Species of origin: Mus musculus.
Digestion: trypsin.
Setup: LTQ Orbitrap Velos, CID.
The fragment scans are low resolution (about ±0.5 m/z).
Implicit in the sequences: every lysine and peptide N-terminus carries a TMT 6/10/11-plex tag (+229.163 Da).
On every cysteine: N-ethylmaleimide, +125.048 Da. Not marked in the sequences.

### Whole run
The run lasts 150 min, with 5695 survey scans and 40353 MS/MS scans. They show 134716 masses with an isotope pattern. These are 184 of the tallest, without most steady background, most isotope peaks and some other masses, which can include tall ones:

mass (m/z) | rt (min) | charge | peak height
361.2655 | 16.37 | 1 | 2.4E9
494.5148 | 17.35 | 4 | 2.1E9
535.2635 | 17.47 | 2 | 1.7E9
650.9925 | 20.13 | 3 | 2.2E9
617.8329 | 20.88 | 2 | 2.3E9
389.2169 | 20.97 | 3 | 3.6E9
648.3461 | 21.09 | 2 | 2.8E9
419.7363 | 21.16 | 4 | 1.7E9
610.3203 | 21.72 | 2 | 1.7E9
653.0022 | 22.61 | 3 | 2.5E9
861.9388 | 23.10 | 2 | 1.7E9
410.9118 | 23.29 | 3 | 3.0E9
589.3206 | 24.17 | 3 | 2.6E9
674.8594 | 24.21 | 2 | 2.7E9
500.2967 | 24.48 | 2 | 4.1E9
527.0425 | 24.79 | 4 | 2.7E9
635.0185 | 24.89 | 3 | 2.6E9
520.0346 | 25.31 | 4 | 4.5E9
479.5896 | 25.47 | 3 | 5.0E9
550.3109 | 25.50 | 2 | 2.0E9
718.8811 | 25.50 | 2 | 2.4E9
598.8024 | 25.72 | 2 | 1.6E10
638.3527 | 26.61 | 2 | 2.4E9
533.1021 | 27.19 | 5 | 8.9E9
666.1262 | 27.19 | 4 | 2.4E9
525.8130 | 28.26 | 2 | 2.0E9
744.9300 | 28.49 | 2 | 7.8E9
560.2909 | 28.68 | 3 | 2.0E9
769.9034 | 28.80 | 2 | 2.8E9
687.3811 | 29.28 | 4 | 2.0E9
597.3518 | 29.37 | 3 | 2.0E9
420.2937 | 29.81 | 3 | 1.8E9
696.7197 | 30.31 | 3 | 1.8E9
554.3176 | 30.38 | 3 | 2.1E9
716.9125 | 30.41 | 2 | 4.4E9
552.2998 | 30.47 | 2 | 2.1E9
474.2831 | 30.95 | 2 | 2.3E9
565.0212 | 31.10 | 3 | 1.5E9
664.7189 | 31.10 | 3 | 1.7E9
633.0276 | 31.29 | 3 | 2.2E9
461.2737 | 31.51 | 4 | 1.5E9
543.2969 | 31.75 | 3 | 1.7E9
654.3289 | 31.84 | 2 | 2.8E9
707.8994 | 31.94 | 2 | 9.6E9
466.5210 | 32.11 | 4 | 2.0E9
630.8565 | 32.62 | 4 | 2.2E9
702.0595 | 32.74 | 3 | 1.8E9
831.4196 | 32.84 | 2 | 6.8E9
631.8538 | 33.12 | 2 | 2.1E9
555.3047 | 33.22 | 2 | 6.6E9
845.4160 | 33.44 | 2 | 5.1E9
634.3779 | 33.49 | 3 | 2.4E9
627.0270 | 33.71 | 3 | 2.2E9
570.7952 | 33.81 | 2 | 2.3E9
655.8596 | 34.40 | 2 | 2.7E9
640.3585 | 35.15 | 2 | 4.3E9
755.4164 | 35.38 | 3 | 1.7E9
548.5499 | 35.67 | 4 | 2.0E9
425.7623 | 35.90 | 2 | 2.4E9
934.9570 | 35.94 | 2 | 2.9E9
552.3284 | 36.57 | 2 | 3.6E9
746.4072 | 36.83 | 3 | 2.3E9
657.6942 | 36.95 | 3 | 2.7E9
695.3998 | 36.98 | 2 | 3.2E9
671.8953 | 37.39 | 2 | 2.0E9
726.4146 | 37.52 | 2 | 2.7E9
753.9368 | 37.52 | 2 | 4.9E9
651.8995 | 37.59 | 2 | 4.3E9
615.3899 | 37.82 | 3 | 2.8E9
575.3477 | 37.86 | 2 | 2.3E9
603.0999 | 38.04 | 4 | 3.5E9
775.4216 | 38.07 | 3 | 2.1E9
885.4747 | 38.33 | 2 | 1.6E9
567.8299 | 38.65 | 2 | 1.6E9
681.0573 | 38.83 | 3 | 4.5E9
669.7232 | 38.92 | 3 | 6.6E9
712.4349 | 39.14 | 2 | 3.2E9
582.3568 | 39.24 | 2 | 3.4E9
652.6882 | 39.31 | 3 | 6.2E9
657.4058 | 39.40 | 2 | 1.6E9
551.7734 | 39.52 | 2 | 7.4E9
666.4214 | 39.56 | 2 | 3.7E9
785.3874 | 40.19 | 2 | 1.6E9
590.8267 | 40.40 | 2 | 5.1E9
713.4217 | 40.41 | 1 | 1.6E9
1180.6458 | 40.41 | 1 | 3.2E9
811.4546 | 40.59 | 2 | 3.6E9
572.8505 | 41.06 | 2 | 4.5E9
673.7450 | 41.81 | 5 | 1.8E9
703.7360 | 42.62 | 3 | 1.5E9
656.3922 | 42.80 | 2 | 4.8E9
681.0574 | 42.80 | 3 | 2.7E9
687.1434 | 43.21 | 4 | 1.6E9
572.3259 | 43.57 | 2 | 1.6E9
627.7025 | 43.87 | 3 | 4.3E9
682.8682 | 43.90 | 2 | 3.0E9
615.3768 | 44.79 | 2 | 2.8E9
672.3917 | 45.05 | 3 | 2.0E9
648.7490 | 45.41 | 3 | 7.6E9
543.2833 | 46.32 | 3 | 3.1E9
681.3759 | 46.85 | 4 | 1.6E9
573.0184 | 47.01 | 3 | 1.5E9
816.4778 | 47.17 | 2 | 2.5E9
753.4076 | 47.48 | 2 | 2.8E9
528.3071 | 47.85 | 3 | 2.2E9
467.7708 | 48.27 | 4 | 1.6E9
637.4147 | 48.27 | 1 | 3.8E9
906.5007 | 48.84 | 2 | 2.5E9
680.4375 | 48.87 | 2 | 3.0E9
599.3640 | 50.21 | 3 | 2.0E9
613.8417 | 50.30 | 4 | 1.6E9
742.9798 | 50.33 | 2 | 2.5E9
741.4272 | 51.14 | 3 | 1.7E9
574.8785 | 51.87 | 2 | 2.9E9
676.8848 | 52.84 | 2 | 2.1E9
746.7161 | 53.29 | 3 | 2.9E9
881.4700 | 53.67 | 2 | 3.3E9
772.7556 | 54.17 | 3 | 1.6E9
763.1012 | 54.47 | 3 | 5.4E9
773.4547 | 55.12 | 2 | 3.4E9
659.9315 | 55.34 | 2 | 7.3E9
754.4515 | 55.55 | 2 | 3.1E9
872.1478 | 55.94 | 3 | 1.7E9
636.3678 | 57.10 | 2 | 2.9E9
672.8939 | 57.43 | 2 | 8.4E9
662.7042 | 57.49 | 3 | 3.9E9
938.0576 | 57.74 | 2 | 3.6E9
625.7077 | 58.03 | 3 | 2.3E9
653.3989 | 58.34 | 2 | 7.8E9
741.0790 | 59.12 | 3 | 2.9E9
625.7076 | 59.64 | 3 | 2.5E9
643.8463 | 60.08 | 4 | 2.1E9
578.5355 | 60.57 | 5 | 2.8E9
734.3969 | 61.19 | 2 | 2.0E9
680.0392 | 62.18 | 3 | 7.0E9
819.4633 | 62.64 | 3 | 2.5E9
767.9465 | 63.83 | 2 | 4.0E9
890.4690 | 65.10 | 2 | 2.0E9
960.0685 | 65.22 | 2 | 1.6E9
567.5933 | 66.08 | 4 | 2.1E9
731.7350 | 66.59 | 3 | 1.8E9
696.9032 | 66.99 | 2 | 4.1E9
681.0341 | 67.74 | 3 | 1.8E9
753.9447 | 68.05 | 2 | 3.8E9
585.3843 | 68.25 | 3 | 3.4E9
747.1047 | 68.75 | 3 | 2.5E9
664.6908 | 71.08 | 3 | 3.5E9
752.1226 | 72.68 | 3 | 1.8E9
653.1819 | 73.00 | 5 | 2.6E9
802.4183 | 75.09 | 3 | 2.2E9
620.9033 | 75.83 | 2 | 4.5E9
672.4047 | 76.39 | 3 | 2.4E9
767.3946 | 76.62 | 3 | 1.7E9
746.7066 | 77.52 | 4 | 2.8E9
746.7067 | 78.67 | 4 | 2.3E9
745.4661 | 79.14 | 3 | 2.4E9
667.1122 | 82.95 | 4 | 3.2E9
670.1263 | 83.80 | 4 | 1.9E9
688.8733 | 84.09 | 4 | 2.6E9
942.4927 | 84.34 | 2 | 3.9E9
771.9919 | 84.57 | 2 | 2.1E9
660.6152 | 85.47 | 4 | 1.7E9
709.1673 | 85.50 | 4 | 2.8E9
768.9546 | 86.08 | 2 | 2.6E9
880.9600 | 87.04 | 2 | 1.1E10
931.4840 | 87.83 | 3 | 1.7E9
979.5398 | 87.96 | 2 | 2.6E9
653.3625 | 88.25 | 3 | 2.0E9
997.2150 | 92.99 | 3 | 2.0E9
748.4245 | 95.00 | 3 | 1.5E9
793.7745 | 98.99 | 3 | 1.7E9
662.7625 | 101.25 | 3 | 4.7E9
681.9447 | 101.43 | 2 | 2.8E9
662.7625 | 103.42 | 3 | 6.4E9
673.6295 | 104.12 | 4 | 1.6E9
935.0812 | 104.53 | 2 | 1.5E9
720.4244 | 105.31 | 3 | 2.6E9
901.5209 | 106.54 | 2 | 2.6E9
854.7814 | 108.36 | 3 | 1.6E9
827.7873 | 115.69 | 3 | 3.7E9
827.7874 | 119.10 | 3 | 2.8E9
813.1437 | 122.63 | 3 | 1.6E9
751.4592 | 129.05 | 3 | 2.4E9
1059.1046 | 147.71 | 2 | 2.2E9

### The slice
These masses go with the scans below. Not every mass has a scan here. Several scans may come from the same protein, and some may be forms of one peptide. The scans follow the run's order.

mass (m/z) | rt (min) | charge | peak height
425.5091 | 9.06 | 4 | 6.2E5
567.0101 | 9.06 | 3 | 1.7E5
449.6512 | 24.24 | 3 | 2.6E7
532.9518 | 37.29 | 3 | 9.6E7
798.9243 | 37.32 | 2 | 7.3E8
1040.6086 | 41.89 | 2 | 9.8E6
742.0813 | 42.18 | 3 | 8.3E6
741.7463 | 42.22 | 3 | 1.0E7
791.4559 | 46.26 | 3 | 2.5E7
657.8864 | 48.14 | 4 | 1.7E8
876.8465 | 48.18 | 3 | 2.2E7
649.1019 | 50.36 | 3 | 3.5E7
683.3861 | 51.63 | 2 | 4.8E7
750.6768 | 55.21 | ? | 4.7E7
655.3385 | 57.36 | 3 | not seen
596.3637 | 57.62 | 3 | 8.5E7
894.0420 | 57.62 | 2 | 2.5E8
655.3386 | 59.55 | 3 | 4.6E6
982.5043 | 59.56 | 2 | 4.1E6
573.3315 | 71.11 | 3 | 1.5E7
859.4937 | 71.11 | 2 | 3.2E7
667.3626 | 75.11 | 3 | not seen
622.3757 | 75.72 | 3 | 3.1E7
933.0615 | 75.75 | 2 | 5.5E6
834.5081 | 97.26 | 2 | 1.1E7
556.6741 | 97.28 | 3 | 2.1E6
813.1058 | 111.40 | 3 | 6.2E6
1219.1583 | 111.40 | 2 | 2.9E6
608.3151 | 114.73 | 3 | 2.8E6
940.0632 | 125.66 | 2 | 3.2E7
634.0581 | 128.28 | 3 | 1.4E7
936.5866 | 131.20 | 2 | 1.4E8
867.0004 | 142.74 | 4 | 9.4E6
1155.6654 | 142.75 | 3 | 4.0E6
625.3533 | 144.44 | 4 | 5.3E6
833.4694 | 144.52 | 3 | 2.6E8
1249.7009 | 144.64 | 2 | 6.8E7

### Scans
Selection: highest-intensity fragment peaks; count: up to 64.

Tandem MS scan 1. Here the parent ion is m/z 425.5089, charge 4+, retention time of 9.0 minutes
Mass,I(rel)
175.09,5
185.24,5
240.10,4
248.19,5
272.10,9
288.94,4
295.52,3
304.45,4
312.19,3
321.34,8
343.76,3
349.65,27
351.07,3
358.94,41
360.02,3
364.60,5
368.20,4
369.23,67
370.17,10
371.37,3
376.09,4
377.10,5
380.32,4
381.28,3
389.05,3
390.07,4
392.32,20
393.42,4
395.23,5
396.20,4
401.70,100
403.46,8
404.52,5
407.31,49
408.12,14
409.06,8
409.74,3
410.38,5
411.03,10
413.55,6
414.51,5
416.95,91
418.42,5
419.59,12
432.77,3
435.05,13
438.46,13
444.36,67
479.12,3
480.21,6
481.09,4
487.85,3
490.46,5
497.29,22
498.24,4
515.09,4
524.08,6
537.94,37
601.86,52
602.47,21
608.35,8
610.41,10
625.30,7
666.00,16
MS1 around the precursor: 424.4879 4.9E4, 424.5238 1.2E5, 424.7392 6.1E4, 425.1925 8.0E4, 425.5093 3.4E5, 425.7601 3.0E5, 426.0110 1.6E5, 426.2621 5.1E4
Matches:
- RRPPQPIQQPPR (confidence 99%)
From: Disintegrin and metalloproteinase domain-containing protein 10 (Adam10, O35598)
Annotation: y1 at 175.09, y2 at 272.10, b7+++ at 358.94, y3 at 369.23, y3 isotope at 370.17, b8+++ at 401.70, b9+++ at 444.36, y4 at 497.29, y4 isotope at 498.24, b7++ at 537.94, b8++ at 601.86, y5-NH3 at 608.35, y5 at 625.30, b9++ at 666.00

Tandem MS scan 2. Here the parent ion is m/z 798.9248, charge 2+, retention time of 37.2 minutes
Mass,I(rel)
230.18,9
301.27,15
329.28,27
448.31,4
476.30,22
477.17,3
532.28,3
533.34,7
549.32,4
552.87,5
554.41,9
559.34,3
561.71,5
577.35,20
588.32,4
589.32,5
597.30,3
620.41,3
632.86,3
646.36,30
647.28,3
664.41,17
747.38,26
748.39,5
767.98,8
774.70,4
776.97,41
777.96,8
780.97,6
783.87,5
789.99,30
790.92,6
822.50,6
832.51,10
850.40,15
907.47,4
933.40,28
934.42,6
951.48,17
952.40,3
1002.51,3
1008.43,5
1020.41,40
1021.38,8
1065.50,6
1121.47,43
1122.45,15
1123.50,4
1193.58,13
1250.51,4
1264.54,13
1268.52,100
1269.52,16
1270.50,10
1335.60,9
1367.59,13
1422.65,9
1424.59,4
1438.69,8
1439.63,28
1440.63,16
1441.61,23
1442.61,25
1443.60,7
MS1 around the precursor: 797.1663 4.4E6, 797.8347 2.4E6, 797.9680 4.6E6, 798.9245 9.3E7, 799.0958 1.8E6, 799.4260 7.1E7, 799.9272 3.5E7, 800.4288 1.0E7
Matches:
- VFTSWTGGGAAASR (confidence 99%)
From: Protease 1 (P15636, Achromobacter lyticus), a common contaminant
Annotation: a1 at 301.27, b1 at 329.28, a2 at 448.31, b2 at 476.30, b2 isotope at 477.17, y6 at 532.28, a3 at 549.32, b3-H2O at 559.34, b3 at 577.35, y7 at 589.32, y8 at 646.36, b4 at 664.41, y9 at 747.38, y9 isotope at 748.39, prec-H2O++ at 789.99, a5 at 822.50, b5-H2O at 832.51, b5 at 850.40, y10 at 933.40, b6 at 951.48, b6 isotope at 952.40, y11-H2O at 1002.51, b7 at 1008.43, y11 at 1020.41, y11 isotope at 1021.38, b8 at 1065.50, y12 at 1121.47, b10 at 1193.58, y13-H2O at 1250.51, b11 at 1264.54, y13 at 1268.52, y13 isotope at 1269.52, b12 at 1335.60, b13 at 1422.65

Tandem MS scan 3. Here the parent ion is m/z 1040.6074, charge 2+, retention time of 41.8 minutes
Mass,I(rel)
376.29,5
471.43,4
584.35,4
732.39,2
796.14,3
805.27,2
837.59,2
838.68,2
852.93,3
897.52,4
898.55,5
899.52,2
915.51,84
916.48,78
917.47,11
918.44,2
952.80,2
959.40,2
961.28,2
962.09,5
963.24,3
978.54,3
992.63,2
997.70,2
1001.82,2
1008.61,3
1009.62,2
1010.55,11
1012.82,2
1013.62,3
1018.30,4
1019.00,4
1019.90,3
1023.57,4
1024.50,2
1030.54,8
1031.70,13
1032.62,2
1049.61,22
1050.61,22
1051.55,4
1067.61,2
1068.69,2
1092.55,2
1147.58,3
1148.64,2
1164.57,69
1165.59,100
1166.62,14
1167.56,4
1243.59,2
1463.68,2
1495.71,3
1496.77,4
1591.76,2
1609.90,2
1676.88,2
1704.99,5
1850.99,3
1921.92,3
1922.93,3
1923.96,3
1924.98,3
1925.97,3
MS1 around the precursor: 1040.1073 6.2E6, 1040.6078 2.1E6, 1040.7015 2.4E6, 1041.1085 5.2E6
Matches:
- IQIPRPDDPSN[Deamidated]QIK (confidence 75%)
- IQIPRPDDPSNQ[Deamidated]IK (confidence 15%)
From: Vigilin (Hdlbp, Q8VDJ3)
Annotation for the leading candidate: y1 at 376.29, b3 at 584.35, y4 at 732.39, b5 at 837.59, y6-H2O at 898.55, y7-H2O at 1013.62, b7 at 1049.61, b8-NH3 at 1147.58, b8-NH3 isotope at 1148.64, b8 at 1164.57, b11 at 1463.68, y11 at 1496.77, b12 at 1591.76, y12 at 1609.90, a13 at 1676.88, b13 at 1704.99

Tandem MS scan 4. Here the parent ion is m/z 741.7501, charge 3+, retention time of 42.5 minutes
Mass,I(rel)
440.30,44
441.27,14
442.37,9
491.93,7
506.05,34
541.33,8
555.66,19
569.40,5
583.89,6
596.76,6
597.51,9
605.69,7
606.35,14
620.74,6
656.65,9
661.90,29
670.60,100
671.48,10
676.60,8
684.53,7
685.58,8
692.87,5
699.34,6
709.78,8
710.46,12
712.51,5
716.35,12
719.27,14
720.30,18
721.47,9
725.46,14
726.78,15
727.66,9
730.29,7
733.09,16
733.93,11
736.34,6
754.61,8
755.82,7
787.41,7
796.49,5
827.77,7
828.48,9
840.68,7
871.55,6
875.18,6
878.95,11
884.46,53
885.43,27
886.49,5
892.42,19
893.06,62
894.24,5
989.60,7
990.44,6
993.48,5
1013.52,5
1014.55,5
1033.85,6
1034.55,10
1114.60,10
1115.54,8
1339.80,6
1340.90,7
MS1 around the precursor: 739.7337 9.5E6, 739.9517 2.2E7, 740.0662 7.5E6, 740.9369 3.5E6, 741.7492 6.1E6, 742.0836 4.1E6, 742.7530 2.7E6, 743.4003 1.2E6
Matches:
- RVFHLQVTEPAFEPPAR (confidence 99%)
From: Matrix remodeling-associated protein 8 (Mxra8, Q9DBV4)
Annotation: y4 at 440.30, y4 isotope at 441.27, b6++ at 506.05, b7++ at 555.66, y5 at 569.40, b8++ at 606.35, b9++ at 670.60, y6-NH3 at 699.34, y6 at 716.35, b11++ at 754.61, y7 at 787.41, y14++ at 796.49, y8 at 884.46, y8 isotope at 885.43, b13++ at 892.42, b15++ at 989.60, y9 at 1013.52, y10 at 1114.60, y10 isotope at 1115.54, b9 at 1339.80

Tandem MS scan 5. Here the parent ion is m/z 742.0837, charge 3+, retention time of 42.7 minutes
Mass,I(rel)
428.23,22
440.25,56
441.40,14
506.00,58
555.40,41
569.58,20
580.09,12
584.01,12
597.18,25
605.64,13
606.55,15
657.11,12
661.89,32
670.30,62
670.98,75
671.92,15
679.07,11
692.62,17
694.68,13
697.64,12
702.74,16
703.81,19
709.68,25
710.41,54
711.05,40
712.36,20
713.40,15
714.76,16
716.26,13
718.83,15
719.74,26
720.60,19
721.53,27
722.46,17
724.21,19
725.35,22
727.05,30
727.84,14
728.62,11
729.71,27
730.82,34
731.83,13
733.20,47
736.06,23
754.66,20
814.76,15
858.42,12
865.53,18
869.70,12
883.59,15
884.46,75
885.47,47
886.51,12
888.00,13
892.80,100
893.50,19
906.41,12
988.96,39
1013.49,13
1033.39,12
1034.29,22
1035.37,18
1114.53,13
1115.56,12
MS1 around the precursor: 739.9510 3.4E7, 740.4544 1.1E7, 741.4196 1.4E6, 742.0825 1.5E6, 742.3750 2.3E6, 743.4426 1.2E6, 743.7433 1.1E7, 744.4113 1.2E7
Matches:
- RVFHLQVTEPAFEPPAR at M+1 (confidence 99%)
From: Matrix remodeling-associated protein 8 (Mxra8, Q9DBV4)
Annotation: y4 at 440.25, y4 isotope at 441.40, b6++ at 506.00, b7++ at 555.40, b9++ at 670.30, y6 at 716.26, b10++ or y13-H2O++ at 718.83, prec-H2O+++ at 736.06, b11++ at 754.66, b5-NH3 at 865.53, y8 at 884.46, y8 isotope at 885.47, b13++ at 892.80, y9 at 1013.49, y10 at 1114.53, y10 isotope at 1115.56

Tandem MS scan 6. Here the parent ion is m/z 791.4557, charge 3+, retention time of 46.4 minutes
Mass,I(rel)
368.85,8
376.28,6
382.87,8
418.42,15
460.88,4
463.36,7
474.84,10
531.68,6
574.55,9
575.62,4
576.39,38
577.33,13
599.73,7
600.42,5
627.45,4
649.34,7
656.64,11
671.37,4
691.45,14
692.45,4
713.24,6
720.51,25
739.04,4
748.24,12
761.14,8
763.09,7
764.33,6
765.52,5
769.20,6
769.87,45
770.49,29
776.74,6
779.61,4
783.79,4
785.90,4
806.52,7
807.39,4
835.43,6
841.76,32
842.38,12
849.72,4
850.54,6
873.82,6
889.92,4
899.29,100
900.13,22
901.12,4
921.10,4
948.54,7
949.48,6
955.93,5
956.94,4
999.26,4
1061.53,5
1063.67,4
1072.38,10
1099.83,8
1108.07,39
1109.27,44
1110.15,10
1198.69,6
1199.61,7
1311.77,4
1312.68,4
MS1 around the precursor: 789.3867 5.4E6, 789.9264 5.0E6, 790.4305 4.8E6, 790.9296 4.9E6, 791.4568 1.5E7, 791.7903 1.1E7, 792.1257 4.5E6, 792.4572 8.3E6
Matches:
- TEEEDDLIHTKAKR (confidence 90%)
From: Cytokine receptor-like factor 2 (Crlf2, A0A0R4J0F5)
Annotation: b6++ at 474.84, y7++ or b9++ at 656.64, y8++ at 713.24, y9++ at 770.49, b12++ at 921.10, b7 at 1061.53, b13++ at 1099.83, y6 at 1198.69

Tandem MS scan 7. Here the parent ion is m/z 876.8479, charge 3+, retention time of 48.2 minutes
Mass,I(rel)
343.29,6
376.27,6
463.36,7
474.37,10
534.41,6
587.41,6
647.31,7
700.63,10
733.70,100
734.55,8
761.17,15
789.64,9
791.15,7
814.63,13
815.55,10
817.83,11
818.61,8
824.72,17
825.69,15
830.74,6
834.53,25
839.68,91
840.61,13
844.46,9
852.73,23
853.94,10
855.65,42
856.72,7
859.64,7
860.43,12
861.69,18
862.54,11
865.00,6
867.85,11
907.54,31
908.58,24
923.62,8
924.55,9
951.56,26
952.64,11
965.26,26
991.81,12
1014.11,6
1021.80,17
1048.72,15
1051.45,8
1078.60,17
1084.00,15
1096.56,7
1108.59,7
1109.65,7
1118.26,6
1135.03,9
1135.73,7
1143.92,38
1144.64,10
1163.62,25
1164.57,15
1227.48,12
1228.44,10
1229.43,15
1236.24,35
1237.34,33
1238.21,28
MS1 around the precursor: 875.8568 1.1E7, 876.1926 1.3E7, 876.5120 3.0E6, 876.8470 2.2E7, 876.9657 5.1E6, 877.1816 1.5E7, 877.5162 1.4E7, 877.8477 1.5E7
Matches:
- IMILNHPDKGGSPYLASK (confidence 99%)
From: DnaJ homolog subfamily C member 15 (Dnajc15, Q78YY6)
Annotation: b1 at 343.29, y1 at 376.27, y2 at 463.36, b2 at 474.37, y3 at 534.41, b3 at 587.41, y4 at 647.31, y10++ at 733.70, b9++ at 761.17, b10++ at 789.64, y11++ at 791.15, b5 at 814.63, b11++ at 817.83, y12++ at 839.68, b12-H2O++ at 852.73, b12++ at 861.69, y6 at 907.54, a6 at 923.62, b6 at 951.56, b6 isotope at 952.64, y14++ at 965.26, b14++ at 991.81, y15++ at 1021.80, b7 at 1048.72, y16++ at 1078.60, b16++ at 1084.00, y9 at 1108.59, b17-H2O++ at 1118.26, y17++ at 1143.92, b8 at 1163.62, b8 isotope at 1164.57

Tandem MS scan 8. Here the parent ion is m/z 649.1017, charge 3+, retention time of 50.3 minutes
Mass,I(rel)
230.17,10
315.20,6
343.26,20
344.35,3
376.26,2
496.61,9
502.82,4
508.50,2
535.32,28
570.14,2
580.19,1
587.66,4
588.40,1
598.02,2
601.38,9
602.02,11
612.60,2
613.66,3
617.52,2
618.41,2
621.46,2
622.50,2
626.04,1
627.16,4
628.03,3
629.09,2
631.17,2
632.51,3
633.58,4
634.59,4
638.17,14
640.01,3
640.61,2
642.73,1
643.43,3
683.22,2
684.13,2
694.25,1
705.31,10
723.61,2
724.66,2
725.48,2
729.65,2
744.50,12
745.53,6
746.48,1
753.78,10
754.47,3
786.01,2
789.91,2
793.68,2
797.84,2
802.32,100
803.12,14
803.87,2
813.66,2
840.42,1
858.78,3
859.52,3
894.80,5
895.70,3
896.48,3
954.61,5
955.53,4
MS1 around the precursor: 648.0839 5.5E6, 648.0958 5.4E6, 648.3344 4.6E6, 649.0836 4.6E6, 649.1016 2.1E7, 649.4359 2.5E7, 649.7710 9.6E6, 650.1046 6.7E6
Matches:
- LPPPKPLPGTLK (confidence 99%)
From: Disintegrin and metalloproteinase domain-containing protein 10 (Adam10, O35598)
Annotation: b1 at 343.26, y1 at 376.26, b5++ at 496.61, y11+++ at 535.32, b7++ at 601.38, b4 at 634.59, y9++ at 705.31, y5 at 744.50, y5 isotope at 745.53, y10++ at 753.78, y11++ at 802.32, y7 at 954.61

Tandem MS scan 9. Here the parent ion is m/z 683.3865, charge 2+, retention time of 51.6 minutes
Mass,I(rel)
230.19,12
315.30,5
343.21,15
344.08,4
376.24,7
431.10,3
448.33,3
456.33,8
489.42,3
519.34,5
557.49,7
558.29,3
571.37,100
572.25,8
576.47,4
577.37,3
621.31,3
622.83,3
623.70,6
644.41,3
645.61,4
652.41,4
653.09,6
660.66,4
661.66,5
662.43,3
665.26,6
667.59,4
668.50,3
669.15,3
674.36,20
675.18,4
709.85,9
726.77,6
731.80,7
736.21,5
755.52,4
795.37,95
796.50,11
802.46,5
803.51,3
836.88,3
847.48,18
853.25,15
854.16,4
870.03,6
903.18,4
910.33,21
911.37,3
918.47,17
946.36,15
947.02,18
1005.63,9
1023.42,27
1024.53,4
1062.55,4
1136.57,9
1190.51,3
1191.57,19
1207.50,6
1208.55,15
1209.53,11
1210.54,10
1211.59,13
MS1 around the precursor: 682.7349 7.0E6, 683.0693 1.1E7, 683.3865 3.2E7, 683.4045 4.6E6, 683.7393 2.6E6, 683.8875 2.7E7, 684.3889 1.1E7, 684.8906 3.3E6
Matches:
- LLDLYASGER (confidence 99%)
From: Matrix remodeling-associated protein 8 (Mxra8, Q9DBV4)
Annotation: a1 at 315.30, b1 at 343.21, y4-NH3 at 431.10, b2 at 456.33, y5 at 519.34, b3 at 571.37, b3 isotope at 572.25, y6-NH3 at 665.26, prec-H2O++ at 674.36, y7 at 795.37, y7 isotope at 796.50, b5 at 847.48, y8 at 910.33, y8 isotope at 911.37, b6 at 918.47, b7 at 1005.63, y9 at 1023.42, y9 isotope at 1024.53, b8 at 1062.55, b9 at 1191.57

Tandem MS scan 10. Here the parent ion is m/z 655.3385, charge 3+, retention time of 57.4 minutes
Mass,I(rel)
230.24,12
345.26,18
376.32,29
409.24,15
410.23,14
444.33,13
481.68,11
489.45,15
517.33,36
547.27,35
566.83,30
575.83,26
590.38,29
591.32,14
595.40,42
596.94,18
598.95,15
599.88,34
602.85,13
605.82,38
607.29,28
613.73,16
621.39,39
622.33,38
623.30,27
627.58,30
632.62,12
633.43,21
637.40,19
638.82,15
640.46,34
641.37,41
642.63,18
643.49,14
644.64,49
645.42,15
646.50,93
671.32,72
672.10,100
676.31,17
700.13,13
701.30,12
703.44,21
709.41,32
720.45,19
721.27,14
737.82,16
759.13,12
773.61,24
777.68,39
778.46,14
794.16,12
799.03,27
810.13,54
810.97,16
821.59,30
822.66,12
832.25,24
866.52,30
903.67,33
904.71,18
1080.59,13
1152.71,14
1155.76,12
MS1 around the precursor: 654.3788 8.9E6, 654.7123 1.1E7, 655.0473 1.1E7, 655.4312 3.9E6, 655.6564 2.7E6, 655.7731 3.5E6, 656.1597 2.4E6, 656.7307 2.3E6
Matches:
- SADVNVFAVGVEGADER (confidence 60%)
From: Collagen alpha-3(VI) chain (Col6a3, E9PWQ3), if the peptide is right
Annotation: b8++ at 517.33, y5 at 547.27, b9++ at 566.83, b10++ at 595.40, b11++ at 644.64, y6 at 676.31, b12++ at 709.41, b13++ at 737.82, b14++ at 773.61, y8 at 832.25

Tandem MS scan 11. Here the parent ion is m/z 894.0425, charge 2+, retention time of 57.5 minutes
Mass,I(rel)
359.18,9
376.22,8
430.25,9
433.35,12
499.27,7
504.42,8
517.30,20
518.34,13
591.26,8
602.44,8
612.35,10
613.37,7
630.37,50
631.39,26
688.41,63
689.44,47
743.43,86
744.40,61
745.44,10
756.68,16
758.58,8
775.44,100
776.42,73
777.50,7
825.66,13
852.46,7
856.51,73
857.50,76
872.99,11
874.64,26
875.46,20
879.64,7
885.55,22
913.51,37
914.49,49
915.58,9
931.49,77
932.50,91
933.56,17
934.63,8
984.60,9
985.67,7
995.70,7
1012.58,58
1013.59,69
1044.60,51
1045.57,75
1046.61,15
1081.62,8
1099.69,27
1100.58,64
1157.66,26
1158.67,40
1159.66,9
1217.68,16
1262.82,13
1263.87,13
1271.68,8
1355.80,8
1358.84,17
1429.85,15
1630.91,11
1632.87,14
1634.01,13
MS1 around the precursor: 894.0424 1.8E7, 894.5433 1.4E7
Matches:
- EASLILGVSPSAGK (confidence 99%)
From: DnaJ homolog subfamily C member 15 (Dnajc15, Q78YY6)
Annotation: b1 at 359.18, y1 at 376.22, b2 at 430.25, y2 at 433.35, b3-H2O at 499.27, y3 at 504.42, b3 at 517.30, y4 at 591.26, a4 at 602.44, b4-H2O at 612.35, b4 at 630.37, b4 isotope at 631.39, y5 at 688.41, b5 at 743.43, y6 at 775.44, b6 at 856.51, y7-NH3 at 857.50, y7 at 874.64, b7 at 913.51, y8-NH3 at 914.49, y8-NH3 isotope at 915.58, y8 at 931.49, a8 at 984.60, b8 at 1012.58, y9 at 1044.60, b9-H2O at 1081.62, b9 at 1099.69, y10 at 1157.66

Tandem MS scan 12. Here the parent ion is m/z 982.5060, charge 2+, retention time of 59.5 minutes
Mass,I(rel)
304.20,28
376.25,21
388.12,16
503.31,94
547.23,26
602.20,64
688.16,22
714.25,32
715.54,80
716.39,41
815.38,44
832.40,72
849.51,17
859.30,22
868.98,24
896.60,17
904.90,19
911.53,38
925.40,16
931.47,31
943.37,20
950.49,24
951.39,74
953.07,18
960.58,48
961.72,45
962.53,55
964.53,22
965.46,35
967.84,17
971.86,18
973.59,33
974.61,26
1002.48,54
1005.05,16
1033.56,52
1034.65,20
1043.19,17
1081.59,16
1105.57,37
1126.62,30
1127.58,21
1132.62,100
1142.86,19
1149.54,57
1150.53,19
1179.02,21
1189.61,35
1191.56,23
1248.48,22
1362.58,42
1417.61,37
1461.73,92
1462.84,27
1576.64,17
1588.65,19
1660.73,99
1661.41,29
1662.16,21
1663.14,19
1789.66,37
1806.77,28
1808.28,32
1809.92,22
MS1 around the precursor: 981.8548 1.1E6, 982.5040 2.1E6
Matches:
- SADVNVFAVGVEGADER (confidence 99%)
From: Collagen alpha-3(VI) chain (Col6a3, E9PWQ3)
Annotation: y2 at 304.20, b2 at 388.12, b3 at 503.31, y5 at 547.23, b4 at 602.20, b6 at 815.38, y8 at 832.40, y9 at 931.47, b7 at 962.53, prec-H2O++ at 973.59, y10 at 1002.48, b8 at 1033.56, b8 isotope at 1034.65, b9 at 1132.62, y11 at 1149.54, y11 isotope at 1150.53, b10 at 1189.61, y12 at 1248.48, y13 at 1362.58, b12 at 1417.61, y14 at 1461.73, y14 isotope at 1462.84, y15 at 1576.64, b15 at 1660.73

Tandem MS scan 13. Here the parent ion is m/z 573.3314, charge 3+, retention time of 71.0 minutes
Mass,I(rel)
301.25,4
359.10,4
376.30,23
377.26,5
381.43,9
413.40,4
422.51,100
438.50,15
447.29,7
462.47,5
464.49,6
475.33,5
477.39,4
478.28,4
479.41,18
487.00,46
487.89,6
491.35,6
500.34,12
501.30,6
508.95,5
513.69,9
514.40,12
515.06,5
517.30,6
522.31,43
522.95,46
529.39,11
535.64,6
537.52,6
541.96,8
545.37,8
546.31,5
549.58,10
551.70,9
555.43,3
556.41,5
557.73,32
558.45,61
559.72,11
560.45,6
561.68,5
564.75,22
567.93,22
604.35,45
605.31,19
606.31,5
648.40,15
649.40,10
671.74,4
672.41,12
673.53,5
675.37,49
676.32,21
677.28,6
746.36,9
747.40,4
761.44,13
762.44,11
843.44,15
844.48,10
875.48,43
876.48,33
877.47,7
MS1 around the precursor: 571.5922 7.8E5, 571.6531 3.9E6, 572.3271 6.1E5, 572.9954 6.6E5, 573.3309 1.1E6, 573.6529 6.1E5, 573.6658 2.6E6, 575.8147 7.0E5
Matches:
- ATVFLNPAACK (confidence 99%)
From: Acylglycerol kinase, mitochondrial (Agk, Q9ESW4)
Annotation: b1 at 301.25, y1 at 376.30, y1 isotope at 377.26, b5++ at 381.43, y5++ at 422.51, b6++ at 438.50, y6++ at 479.41, b7++ at 487.00, b8++ at 522.31, b9++ at 557.73, y2 at 604.35, y2 isotope at 605.31, b4 at 648.40, y3 at 675.37, y3 isotope at 676.32, y4 at 746.36, y4 isotope at 747.40, b5 at 761.44, y5 at 843.44, y5 isotope at 844.48, b6 at 875.48

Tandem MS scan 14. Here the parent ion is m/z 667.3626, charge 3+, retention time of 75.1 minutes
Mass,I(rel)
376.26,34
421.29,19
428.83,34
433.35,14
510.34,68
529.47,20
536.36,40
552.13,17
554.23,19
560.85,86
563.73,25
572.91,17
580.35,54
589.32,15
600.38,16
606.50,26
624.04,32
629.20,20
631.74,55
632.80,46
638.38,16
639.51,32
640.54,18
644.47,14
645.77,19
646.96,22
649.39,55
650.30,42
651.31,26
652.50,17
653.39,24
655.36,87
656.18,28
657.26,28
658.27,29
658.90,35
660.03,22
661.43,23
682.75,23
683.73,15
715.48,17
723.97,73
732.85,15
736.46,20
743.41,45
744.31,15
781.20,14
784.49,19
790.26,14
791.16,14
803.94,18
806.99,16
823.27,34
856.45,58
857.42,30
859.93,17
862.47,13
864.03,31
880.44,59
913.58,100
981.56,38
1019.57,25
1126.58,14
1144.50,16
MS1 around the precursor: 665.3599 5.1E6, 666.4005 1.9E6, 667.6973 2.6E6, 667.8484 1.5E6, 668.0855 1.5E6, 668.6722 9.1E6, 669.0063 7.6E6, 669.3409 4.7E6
Matches:
- ALNGSALYTGSSLDFVR (confidence 99%)
From: Collagen alpha-3(VI) chain (Col6a3, E9PWQ3)
Annotation: y3 at 421.29, b8++ at 510.34, y4 at 536.36, b9++ at 560.85, y10++ at 572.91, b10-H2O++ at 580.35, b10++ at 589.32, b11-H2O++ at 624.04, y11++ at 629.20, y5 at 649.39, prec-H2O+++ at 661.43, b13-H2O++ at 723.97, b13++ at 732.85, y6 at 736.46, b6 at 743.41, b6 isotope at 744.31, b14++ at 790.26, y7 at 823.27, b7 at 856.45, b7 isotope at 857.42, b15++ at 864.03, y8 at 880.44, b16++ at 913.58, y9 at 981.56, b8 at 1019.57, y10 at 1144.50

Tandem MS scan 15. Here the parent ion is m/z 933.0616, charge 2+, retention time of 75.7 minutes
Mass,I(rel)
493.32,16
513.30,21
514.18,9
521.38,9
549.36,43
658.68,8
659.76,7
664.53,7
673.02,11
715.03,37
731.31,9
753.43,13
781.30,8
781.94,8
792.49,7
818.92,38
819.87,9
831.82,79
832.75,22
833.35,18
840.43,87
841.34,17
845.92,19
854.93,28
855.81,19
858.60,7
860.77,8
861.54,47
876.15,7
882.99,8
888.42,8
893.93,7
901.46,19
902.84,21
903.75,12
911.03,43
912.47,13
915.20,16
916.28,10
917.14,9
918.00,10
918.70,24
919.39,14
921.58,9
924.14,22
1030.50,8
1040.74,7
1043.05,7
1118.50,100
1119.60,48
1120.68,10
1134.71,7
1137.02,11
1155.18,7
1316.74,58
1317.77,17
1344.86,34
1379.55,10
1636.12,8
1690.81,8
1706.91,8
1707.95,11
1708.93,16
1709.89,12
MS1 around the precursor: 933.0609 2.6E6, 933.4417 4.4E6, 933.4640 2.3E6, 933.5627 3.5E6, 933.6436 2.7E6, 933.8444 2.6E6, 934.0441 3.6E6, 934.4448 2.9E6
Matches:
- SGFPLLKDFVQR (confidence 99%)
From: Collagen alpha-3(VI) chain (Col6a3, E9PWQ3)
Annotation: a3 at 493.32, b3 at 521.38, y4 at 549.36, y9++ at 673.02, b5 at 731.31, prec-H2O++ at 924.14, y7 at 1134.71, b8 at 1316.74, b8 isotope at 1317.77, y9 at 1344.86, b11 at 1690.81

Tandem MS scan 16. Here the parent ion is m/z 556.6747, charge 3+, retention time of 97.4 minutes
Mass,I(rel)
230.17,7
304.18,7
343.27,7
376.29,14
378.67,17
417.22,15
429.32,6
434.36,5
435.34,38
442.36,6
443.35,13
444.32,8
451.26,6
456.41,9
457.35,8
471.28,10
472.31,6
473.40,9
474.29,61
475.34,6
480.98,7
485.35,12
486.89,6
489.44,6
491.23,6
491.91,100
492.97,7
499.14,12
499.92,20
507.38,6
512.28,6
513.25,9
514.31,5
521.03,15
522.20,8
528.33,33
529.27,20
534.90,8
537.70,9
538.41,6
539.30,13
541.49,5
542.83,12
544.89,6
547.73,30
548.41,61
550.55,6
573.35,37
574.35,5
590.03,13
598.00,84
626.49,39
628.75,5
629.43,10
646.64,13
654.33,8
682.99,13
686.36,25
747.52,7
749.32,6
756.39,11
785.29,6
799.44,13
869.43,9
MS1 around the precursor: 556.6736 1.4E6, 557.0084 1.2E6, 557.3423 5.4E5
Matches:
- QAGAQALILVGLER (confidence 99%)
From: Collagen alpha-3(VI) chain (Col6a3, E9PWQ3)
Annotation: y2 at 304.18, y3 at 417.22, b2 at 429.32, b7++ at 435.34, y4 at 474.29, y4 isotope at 475.34, b8++ at 491.91, b4-H2O or b9-H2O++ at 539.30, b9++ at 548.41, y5 at 573.35, y5 isotope at 574.35, b10++ at 598.00, b11++ at 626.49, b12++ at 682.99, y6 at 686.36, b13++ at 747.52, b6 at 756.39, y7 at 799.44, b7 at 869.43

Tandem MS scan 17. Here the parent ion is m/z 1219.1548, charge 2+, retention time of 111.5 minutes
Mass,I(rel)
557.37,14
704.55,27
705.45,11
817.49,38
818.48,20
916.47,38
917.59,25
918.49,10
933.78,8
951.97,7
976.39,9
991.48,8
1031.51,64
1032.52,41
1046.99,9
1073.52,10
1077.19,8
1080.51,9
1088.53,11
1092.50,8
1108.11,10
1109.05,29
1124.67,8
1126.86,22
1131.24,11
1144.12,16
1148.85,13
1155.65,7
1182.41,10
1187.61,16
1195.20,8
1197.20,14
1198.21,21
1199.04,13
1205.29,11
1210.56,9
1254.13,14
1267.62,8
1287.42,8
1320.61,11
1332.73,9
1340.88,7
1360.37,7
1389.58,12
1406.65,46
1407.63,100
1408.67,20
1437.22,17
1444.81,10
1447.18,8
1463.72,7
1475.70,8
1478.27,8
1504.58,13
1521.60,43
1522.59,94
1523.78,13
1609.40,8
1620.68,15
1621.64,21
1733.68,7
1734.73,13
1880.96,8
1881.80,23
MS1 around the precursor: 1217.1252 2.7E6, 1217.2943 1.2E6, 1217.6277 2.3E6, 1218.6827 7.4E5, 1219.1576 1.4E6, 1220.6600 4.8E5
Matches:
- DIVFLVDGSSSLGPSNFNAIR (confidence 90%)
From: Collagen alpha-3(VI) chain (Col6a3, E9PWQ3)
Annotation: b3 at 557.37, b4 at 704.55, b4 isotope at 705.45, b5 at 817.49, b5 isotope at 818.48, b6 at 916.47, b6 isotope at 917.59, b7 at 1031.51, b7 isotope at 1032.52, y20++ at 1046.99, y10 or b8 at 1088.53, y14-NH3 at 1389.58, y14 at 1406.65, b12-H2O at 1444.81, y15-NH3 at 1504.58, y15 at 1521.60, y16 at 1620.68, y17 at 1733.68, y18 at 1880.96

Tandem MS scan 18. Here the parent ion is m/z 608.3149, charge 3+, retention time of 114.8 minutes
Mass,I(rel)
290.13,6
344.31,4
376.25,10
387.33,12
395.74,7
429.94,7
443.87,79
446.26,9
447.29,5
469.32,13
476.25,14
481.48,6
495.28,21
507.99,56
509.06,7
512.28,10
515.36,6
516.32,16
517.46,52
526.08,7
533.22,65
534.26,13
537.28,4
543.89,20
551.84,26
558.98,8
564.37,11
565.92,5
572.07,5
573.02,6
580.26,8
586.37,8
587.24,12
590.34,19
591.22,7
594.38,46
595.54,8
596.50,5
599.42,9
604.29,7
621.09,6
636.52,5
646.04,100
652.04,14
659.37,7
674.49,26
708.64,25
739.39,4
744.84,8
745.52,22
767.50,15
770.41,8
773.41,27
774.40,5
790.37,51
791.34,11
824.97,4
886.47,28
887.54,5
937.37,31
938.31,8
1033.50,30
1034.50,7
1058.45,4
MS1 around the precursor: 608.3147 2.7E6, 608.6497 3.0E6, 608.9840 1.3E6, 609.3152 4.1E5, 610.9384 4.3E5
Matches:
- NPAFNLFWAGWDR (confidence 99%)
From: Protease 1 (P15636, Achromobacter lyticus), a common contaminant
Annotation: y2 at 290.13, b1 at 344.31, y6++ at 395.74, b6++ at 443.87, y7++ at 469.32, y3 at 476.25, b3-NH3 at 495.28, b3 at 512.28, b7++ at 517.46, y4 at 533.22, y4 isotope at 534.26, y5-NH3 at 587.24, y5 at 604.29, b9++ at 646.04, b4 at 659.37, b10++ at 674.49, b11++ at 767.50, b5 at 773.41, b5 isotope at 774.40, y6 at 790.37, y6 isotope at 791.34, b12++ at 824.97, b6 at 886.47, b6 isotope at 887.54, y7 at 937.37, y7 isotope at 938.31, b7 at 1033.50, b7 isotope at 1034.50

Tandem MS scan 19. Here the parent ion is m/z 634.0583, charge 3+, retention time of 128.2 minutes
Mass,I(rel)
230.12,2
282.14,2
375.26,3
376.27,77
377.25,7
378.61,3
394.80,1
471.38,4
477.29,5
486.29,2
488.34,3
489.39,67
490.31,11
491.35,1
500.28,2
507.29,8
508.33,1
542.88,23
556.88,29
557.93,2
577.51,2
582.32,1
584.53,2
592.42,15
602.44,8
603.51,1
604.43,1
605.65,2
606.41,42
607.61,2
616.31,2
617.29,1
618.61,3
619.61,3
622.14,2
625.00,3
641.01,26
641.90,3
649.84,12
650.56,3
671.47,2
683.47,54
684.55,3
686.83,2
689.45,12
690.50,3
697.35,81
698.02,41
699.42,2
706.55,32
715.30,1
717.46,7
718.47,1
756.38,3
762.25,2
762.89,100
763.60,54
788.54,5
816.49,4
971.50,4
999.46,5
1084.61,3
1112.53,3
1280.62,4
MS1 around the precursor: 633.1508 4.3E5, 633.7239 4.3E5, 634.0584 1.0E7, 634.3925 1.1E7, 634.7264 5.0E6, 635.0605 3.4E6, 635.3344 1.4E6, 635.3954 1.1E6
Matches:
- IGDLQS[Formyl]QIVSLLK (confidence 80%)
From: Collagen alpha-3(VI) chain (Col6a3, E9PWQ3), if the peptide is right
Annotation: y1 at 376.27, y1 isotope at 377.25, y2-H2O at 471.38, y2 at 489.39, y2 isotope at 490.31, b8++ at 556.88, y3 at 602.44, y3 isotope at 603.51, b9++ at 606.41, b10-H2O++ at 641.01, b10++ at 649.84, y4 at 689.45, y4 isotope at 690.50, b11-H2O++ at 697.35, b11++ at 706.55, b5 at 756.38, b12++ at 762.89, y5 at 788.54, b7 at 999.46, b8 at 1112.53, b10-H2O at 1280.62

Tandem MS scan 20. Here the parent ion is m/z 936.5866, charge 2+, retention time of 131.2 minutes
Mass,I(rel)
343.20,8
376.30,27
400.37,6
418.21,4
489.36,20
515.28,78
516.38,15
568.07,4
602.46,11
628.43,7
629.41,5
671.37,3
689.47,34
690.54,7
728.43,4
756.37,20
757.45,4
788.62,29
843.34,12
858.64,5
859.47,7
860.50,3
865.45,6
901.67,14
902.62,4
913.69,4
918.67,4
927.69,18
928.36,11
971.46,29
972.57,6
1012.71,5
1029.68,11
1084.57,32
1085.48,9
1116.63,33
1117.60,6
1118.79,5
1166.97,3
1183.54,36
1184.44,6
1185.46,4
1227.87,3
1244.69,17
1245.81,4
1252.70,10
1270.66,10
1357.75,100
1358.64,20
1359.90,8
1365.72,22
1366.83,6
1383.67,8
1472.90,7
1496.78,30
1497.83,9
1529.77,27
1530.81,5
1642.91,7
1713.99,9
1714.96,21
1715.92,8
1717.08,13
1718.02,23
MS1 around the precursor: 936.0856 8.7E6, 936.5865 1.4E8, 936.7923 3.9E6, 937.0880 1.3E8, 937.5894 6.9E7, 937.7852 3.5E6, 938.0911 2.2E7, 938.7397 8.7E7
Matches:
- IGDLQSQIVSLLK (confidence 99%)
From: Collagen alpha-3(VI) chain (Col6a3, E9PWQ3)
Annotation: b1 at 343.20, y1 at 376.30, b2 at 400.37, y2 at 489.36, b3 at 515.28, b3 isotope at 516.38, y3 at 602.46, b4 at 628.43, y4-H2O at 671.37, y4 at 689.47, y4 isotope at 690.54, a5 at 728.43, b5 at 756.37, b5 isotope at 757.45, y5 at 788.62, b6 at 843.34, y6 at 901.67, y6 isotope at 902.62, prec-H2O++ at 927.69, prec-NH3++ at 928.36, b7 at 971.46, b7 isotope at 972.57, y7-NH3 at 1012.71, y7 at 1029.68, b8 at 1084.57, b8 isotope at 1085.48, y8 at 1116.63, y8 isotope at 1117.60, b9 at 1183.54, b9 isotope at 1184.44, y9 at 1244.69, y9 isotope at 1245.81, b10-H2O at 1252.70, b10 at 1270.66, y10 at 1357.75, y10 isotope at 1358.64, b11-H2O at 1365.72, b11 at 1383.67, y11 at 1472.90, b12 at 1496.78, b12 isotope at 1497.83, y12 at 1529.77, y12 isotope at 1530.81

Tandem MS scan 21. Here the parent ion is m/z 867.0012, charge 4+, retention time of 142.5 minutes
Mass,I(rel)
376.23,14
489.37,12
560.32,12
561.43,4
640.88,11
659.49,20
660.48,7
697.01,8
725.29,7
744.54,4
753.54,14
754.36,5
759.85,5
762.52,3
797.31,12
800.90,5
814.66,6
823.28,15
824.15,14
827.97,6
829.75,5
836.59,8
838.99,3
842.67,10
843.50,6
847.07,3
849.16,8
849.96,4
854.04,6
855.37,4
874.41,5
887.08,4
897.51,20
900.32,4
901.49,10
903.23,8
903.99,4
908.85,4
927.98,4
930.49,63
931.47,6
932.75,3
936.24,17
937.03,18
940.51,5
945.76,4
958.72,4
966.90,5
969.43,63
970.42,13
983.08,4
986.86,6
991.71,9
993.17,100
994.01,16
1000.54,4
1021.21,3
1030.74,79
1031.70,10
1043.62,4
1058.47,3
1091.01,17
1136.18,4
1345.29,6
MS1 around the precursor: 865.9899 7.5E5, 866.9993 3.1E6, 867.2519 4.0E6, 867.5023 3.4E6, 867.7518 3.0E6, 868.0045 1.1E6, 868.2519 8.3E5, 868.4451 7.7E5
Matches:
- VEEGVPQVLVLISAGPSSDEIRDSVVALK (confidence 90%)
From: Collagen alpha-3(VI) chain (Col6a3, E9PWQ3)
Annotation: y1 at 376.23, y2 at 489.37, y3 at 560.32, y3 isotope at 561.43, y4 at 659.49, y4 isotope at 660.48, b11++ at 697.01, b5-H2O at 725.29, b12++ at 753.54, y15++ at 901.49, y16++ at 937.03

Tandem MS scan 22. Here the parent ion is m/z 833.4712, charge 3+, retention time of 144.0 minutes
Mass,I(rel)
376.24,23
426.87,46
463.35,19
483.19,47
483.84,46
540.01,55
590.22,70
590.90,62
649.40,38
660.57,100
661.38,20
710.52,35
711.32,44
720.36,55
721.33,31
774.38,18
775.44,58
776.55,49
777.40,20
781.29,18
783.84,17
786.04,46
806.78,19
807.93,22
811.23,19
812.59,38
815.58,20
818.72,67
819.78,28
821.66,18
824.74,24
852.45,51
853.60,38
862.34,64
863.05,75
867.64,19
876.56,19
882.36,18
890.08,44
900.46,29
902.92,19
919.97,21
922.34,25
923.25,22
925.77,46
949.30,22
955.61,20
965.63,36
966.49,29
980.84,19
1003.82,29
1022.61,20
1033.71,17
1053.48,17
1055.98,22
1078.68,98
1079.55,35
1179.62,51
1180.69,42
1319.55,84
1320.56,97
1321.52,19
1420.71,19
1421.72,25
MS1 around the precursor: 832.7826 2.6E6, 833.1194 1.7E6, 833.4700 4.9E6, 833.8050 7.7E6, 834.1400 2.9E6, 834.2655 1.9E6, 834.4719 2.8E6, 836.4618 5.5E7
Matches:
- QPVGVAAIITPWNFPSAMITR (confidence 99%)
From: Succinate-semialdehyde dehydrogenase, mitochondrial (Aldh5a1, Q8BWF0)
Annotation: b10++ at 590.22, y11++ at 660.57, y12++ at 711.32, y7 at 775.44, b6 at 781.29, b7 at 852.45, b14++ at 862.34, y8 at 922.34, b8 at 965.63, y19++ at 1022.61, b18++ at 1055.98, b9 at 1078.68, b9 isotope at 1079.55, b10 at 1179.62, b10 isotope at 1180.69, y11 at 1319.55, y12 at 1420.71

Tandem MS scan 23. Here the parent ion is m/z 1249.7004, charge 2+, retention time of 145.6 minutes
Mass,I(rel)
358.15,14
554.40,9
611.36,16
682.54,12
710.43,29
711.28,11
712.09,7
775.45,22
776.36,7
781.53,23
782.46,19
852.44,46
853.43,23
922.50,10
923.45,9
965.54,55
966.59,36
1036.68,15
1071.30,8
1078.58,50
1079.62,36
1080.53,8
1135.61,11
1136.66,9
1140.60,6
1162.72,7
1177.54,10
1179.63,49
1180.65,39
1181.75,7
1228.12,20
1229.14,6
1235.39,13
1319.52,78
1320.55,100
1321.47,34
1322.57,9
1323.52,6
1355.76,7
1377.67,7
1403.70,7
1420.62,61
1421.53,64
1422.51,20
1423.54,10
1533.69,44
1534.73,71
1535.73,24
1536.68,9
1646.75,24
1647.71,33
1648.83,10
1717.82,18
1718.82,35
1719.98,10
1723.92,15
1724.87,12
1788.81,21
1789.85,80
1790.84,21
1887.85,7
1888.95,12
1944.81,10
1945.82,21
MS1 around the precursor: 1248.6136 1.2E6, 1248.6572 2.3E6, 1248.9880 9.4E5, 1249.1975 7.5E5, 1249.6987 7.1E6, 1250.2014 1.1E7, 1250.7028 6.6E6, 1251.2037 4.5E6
Same neutral mass as scan 22, in a different charge state, but 2 min later. The peaks in common include scan 22's b7, b8, b9, b10, y7, y8, y11 and y12.
Matches:
- QPVGVAAIITPWNFPSAMITR (confidence 99%)
From: Succinate-semialdehyde dehydrogenase, mitochondrial (Aldh5a1, Q8BWF0)
Annotation: b1 at 358.15, b3 at 554.40, b4 at 611.36, b5 at 710.43, b5 isotope at 711.28, y7 at 775.45, y7 isotope at 776.36, b6 at 781.53, b7 at 852.44, b7 isotope at 853.43, y8 at 922.50, b8 at 965.54, b8 isotope at 966.59, y20++ at 1071.30, b9 at 1078.58, b9 isotope at 1079.62, b10-NH3 at 1162.72, b10 at 1179.63, b10 isotope at 1180.65, y11 at 1319.52, y12-NH3 at 1403.70, y12 at 1420.62, y12 isotope at 1421.53, y13 at 1533.69, y14 at 1646.75, y15 at 1717.82, b14 at 1723.92, b14 isotope at 1724.87, y16 at 1788.81, y17 at 1887.85, y18 at 1944.81

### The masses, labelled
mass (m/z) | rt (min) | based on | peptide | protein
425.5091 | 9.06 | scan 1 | RRPPQPIQQPPR | Adam10
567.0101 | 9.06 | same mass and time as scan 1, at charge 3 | RRPPQPIQQPPR | Adam10
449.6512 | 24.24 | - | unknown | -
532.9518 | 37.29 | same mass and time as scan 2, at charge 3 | VFTSWTGGGAAASR | Protease 1 (P15636) of Achromobacter lyticus, a contaminant
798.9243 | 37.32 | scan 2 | VFTSWTGGGAAASR | Protease 1 (P15636) of Achromobacter lyticus, a contaminant
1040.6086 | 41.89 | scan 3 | IQIPRPDDPSN[Deamidated]QIK (uncertain) | Hdlbp
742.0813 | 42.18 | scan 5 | RVFHLQVTEPAFEPPAR at M+1 | Mxra8
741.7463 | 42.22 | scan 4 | RVFHLQVTEPAFEPPAR | Mxra8
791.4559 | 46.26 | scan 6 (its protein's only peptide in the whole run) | TEEEDDLIHTKAKR | Crlf2 (rests on one peptide)
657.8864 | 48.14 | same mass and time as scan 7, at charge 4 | IMILNHPDKGGSPYLASK | Dnajc15
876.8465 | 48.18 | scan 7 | IMILNHPDKGGSPYLASK | Dnajc15
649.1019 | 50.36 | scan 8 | LPPPKPLPGTLK | Adam10
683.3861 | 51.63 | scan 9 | LLDLYASGER | Mxra8
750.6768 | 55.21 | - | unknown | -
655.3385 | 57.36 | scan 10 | SADVNVFAVGVEGADER (uncertain) | Col6a3, if the peptide is right
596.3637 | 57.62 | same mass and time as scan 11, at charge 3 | EASLILGVSPSAGK | Dnajc15
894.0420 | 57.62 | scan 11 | EASLILGVSPSAGK | Dnajc15
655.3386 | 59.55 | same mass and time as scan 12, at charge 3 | SADVNVFAVGVEGADER | Col6a3
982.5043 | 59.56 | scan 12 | SADVNVFAVGVEGADER | Col6a3
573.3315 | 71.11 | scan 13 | ATVFLNPAACK | Agk
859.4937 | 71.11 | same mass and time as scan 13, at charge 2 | ATVFLNPAACK | Agk
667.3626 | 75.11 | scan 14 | ALNGSALYTGSSLDFVR | Col6a3
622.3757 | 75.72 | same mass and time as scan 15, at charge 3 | SGFPLLKDFVQR | Col6a3
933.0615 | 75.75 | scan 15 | SGFPLLKDFVQR | Col6a3
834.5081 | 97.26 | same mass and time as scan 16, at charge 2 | QAGAQALILVGLER | Col6a3
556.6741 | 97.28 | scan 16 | QAGAQALILVGLER | Col6a3
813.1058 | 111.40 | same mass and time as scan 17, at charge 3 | DIVFLVDGSSSLGPSNFNAIR | Col6a3
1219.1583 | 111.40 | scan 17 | DIVFLVDGSSSLGPSNFNAIR | Col6a3
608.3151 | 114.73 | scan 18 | NPAFNLFWAGWDR | Protease 1 (P15636) of Achromobacter lyticus, a contaminant
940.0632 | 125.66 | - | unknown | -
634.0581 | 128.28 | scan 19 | IGDLQS[Formyl]QIVSLLK (uncertain) | Col6a3, if the peptide is right
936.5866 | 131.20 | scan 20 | IGDLQSQIVSLLK | Col6a3
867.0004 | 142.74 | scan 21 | VEEGVPQVLVLISAGPSSDEIRDSVVALK | Col6a3
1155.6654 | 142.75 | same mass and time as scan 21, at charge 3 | VEEGVPQVLVLISAGPSSDEIRDSVVALK | Col6a3
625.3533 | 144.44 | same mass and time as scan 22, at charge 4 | QPVGVAAIITPWNFPSAMITR | Aldh5a1
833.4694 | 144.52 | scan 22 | QPVGVAAIITPWNFPSAMITR | Aldh5a1
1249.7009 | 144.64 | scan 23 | QPVGVAAIITPWNFPSAMITR | Aldh5a1

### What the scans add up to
- Scans 1 and 8: 2 peptides of Disintegrin and metalloproteinase domain-containing protein 10 (Adam10, O35598). These scans cover residues 711-722 and 724-735 of its 749 residues.
- Scans 2 and 18: 2 peptides of Protease 1 (P15636, Achromobacter lyticus), a common contaminant. These scans cover residues 329-341 and 435-448 of its 653 residues.
- Scans 4, 5 and 9: 2 peptides of Matrix remodeling-associated protein 8 (Mxra8, Q9DBV4). These scans cover residues 221-230 and 284-300 of its 442 residues.
- Scans 7 and 11: 2 peptides of DnaJ homolog subfamily C member 15 (Dnajc15, Q78YY6). These scans cover residues 94-107 and 117-134 of its 149 residues.
- Scans 12, 14, 15, 16, 17, 20 and 21: 7 peptides of Collagen alpha-3(VI) chain (Col6a3, E9PWQ3). These scans cover residues 166-182, 341-369, 444-464, 516-532, 1001-1013, 1039-1050 and 1968-1981 of its 3284 residues. Scans 10 and 19 may belong here too.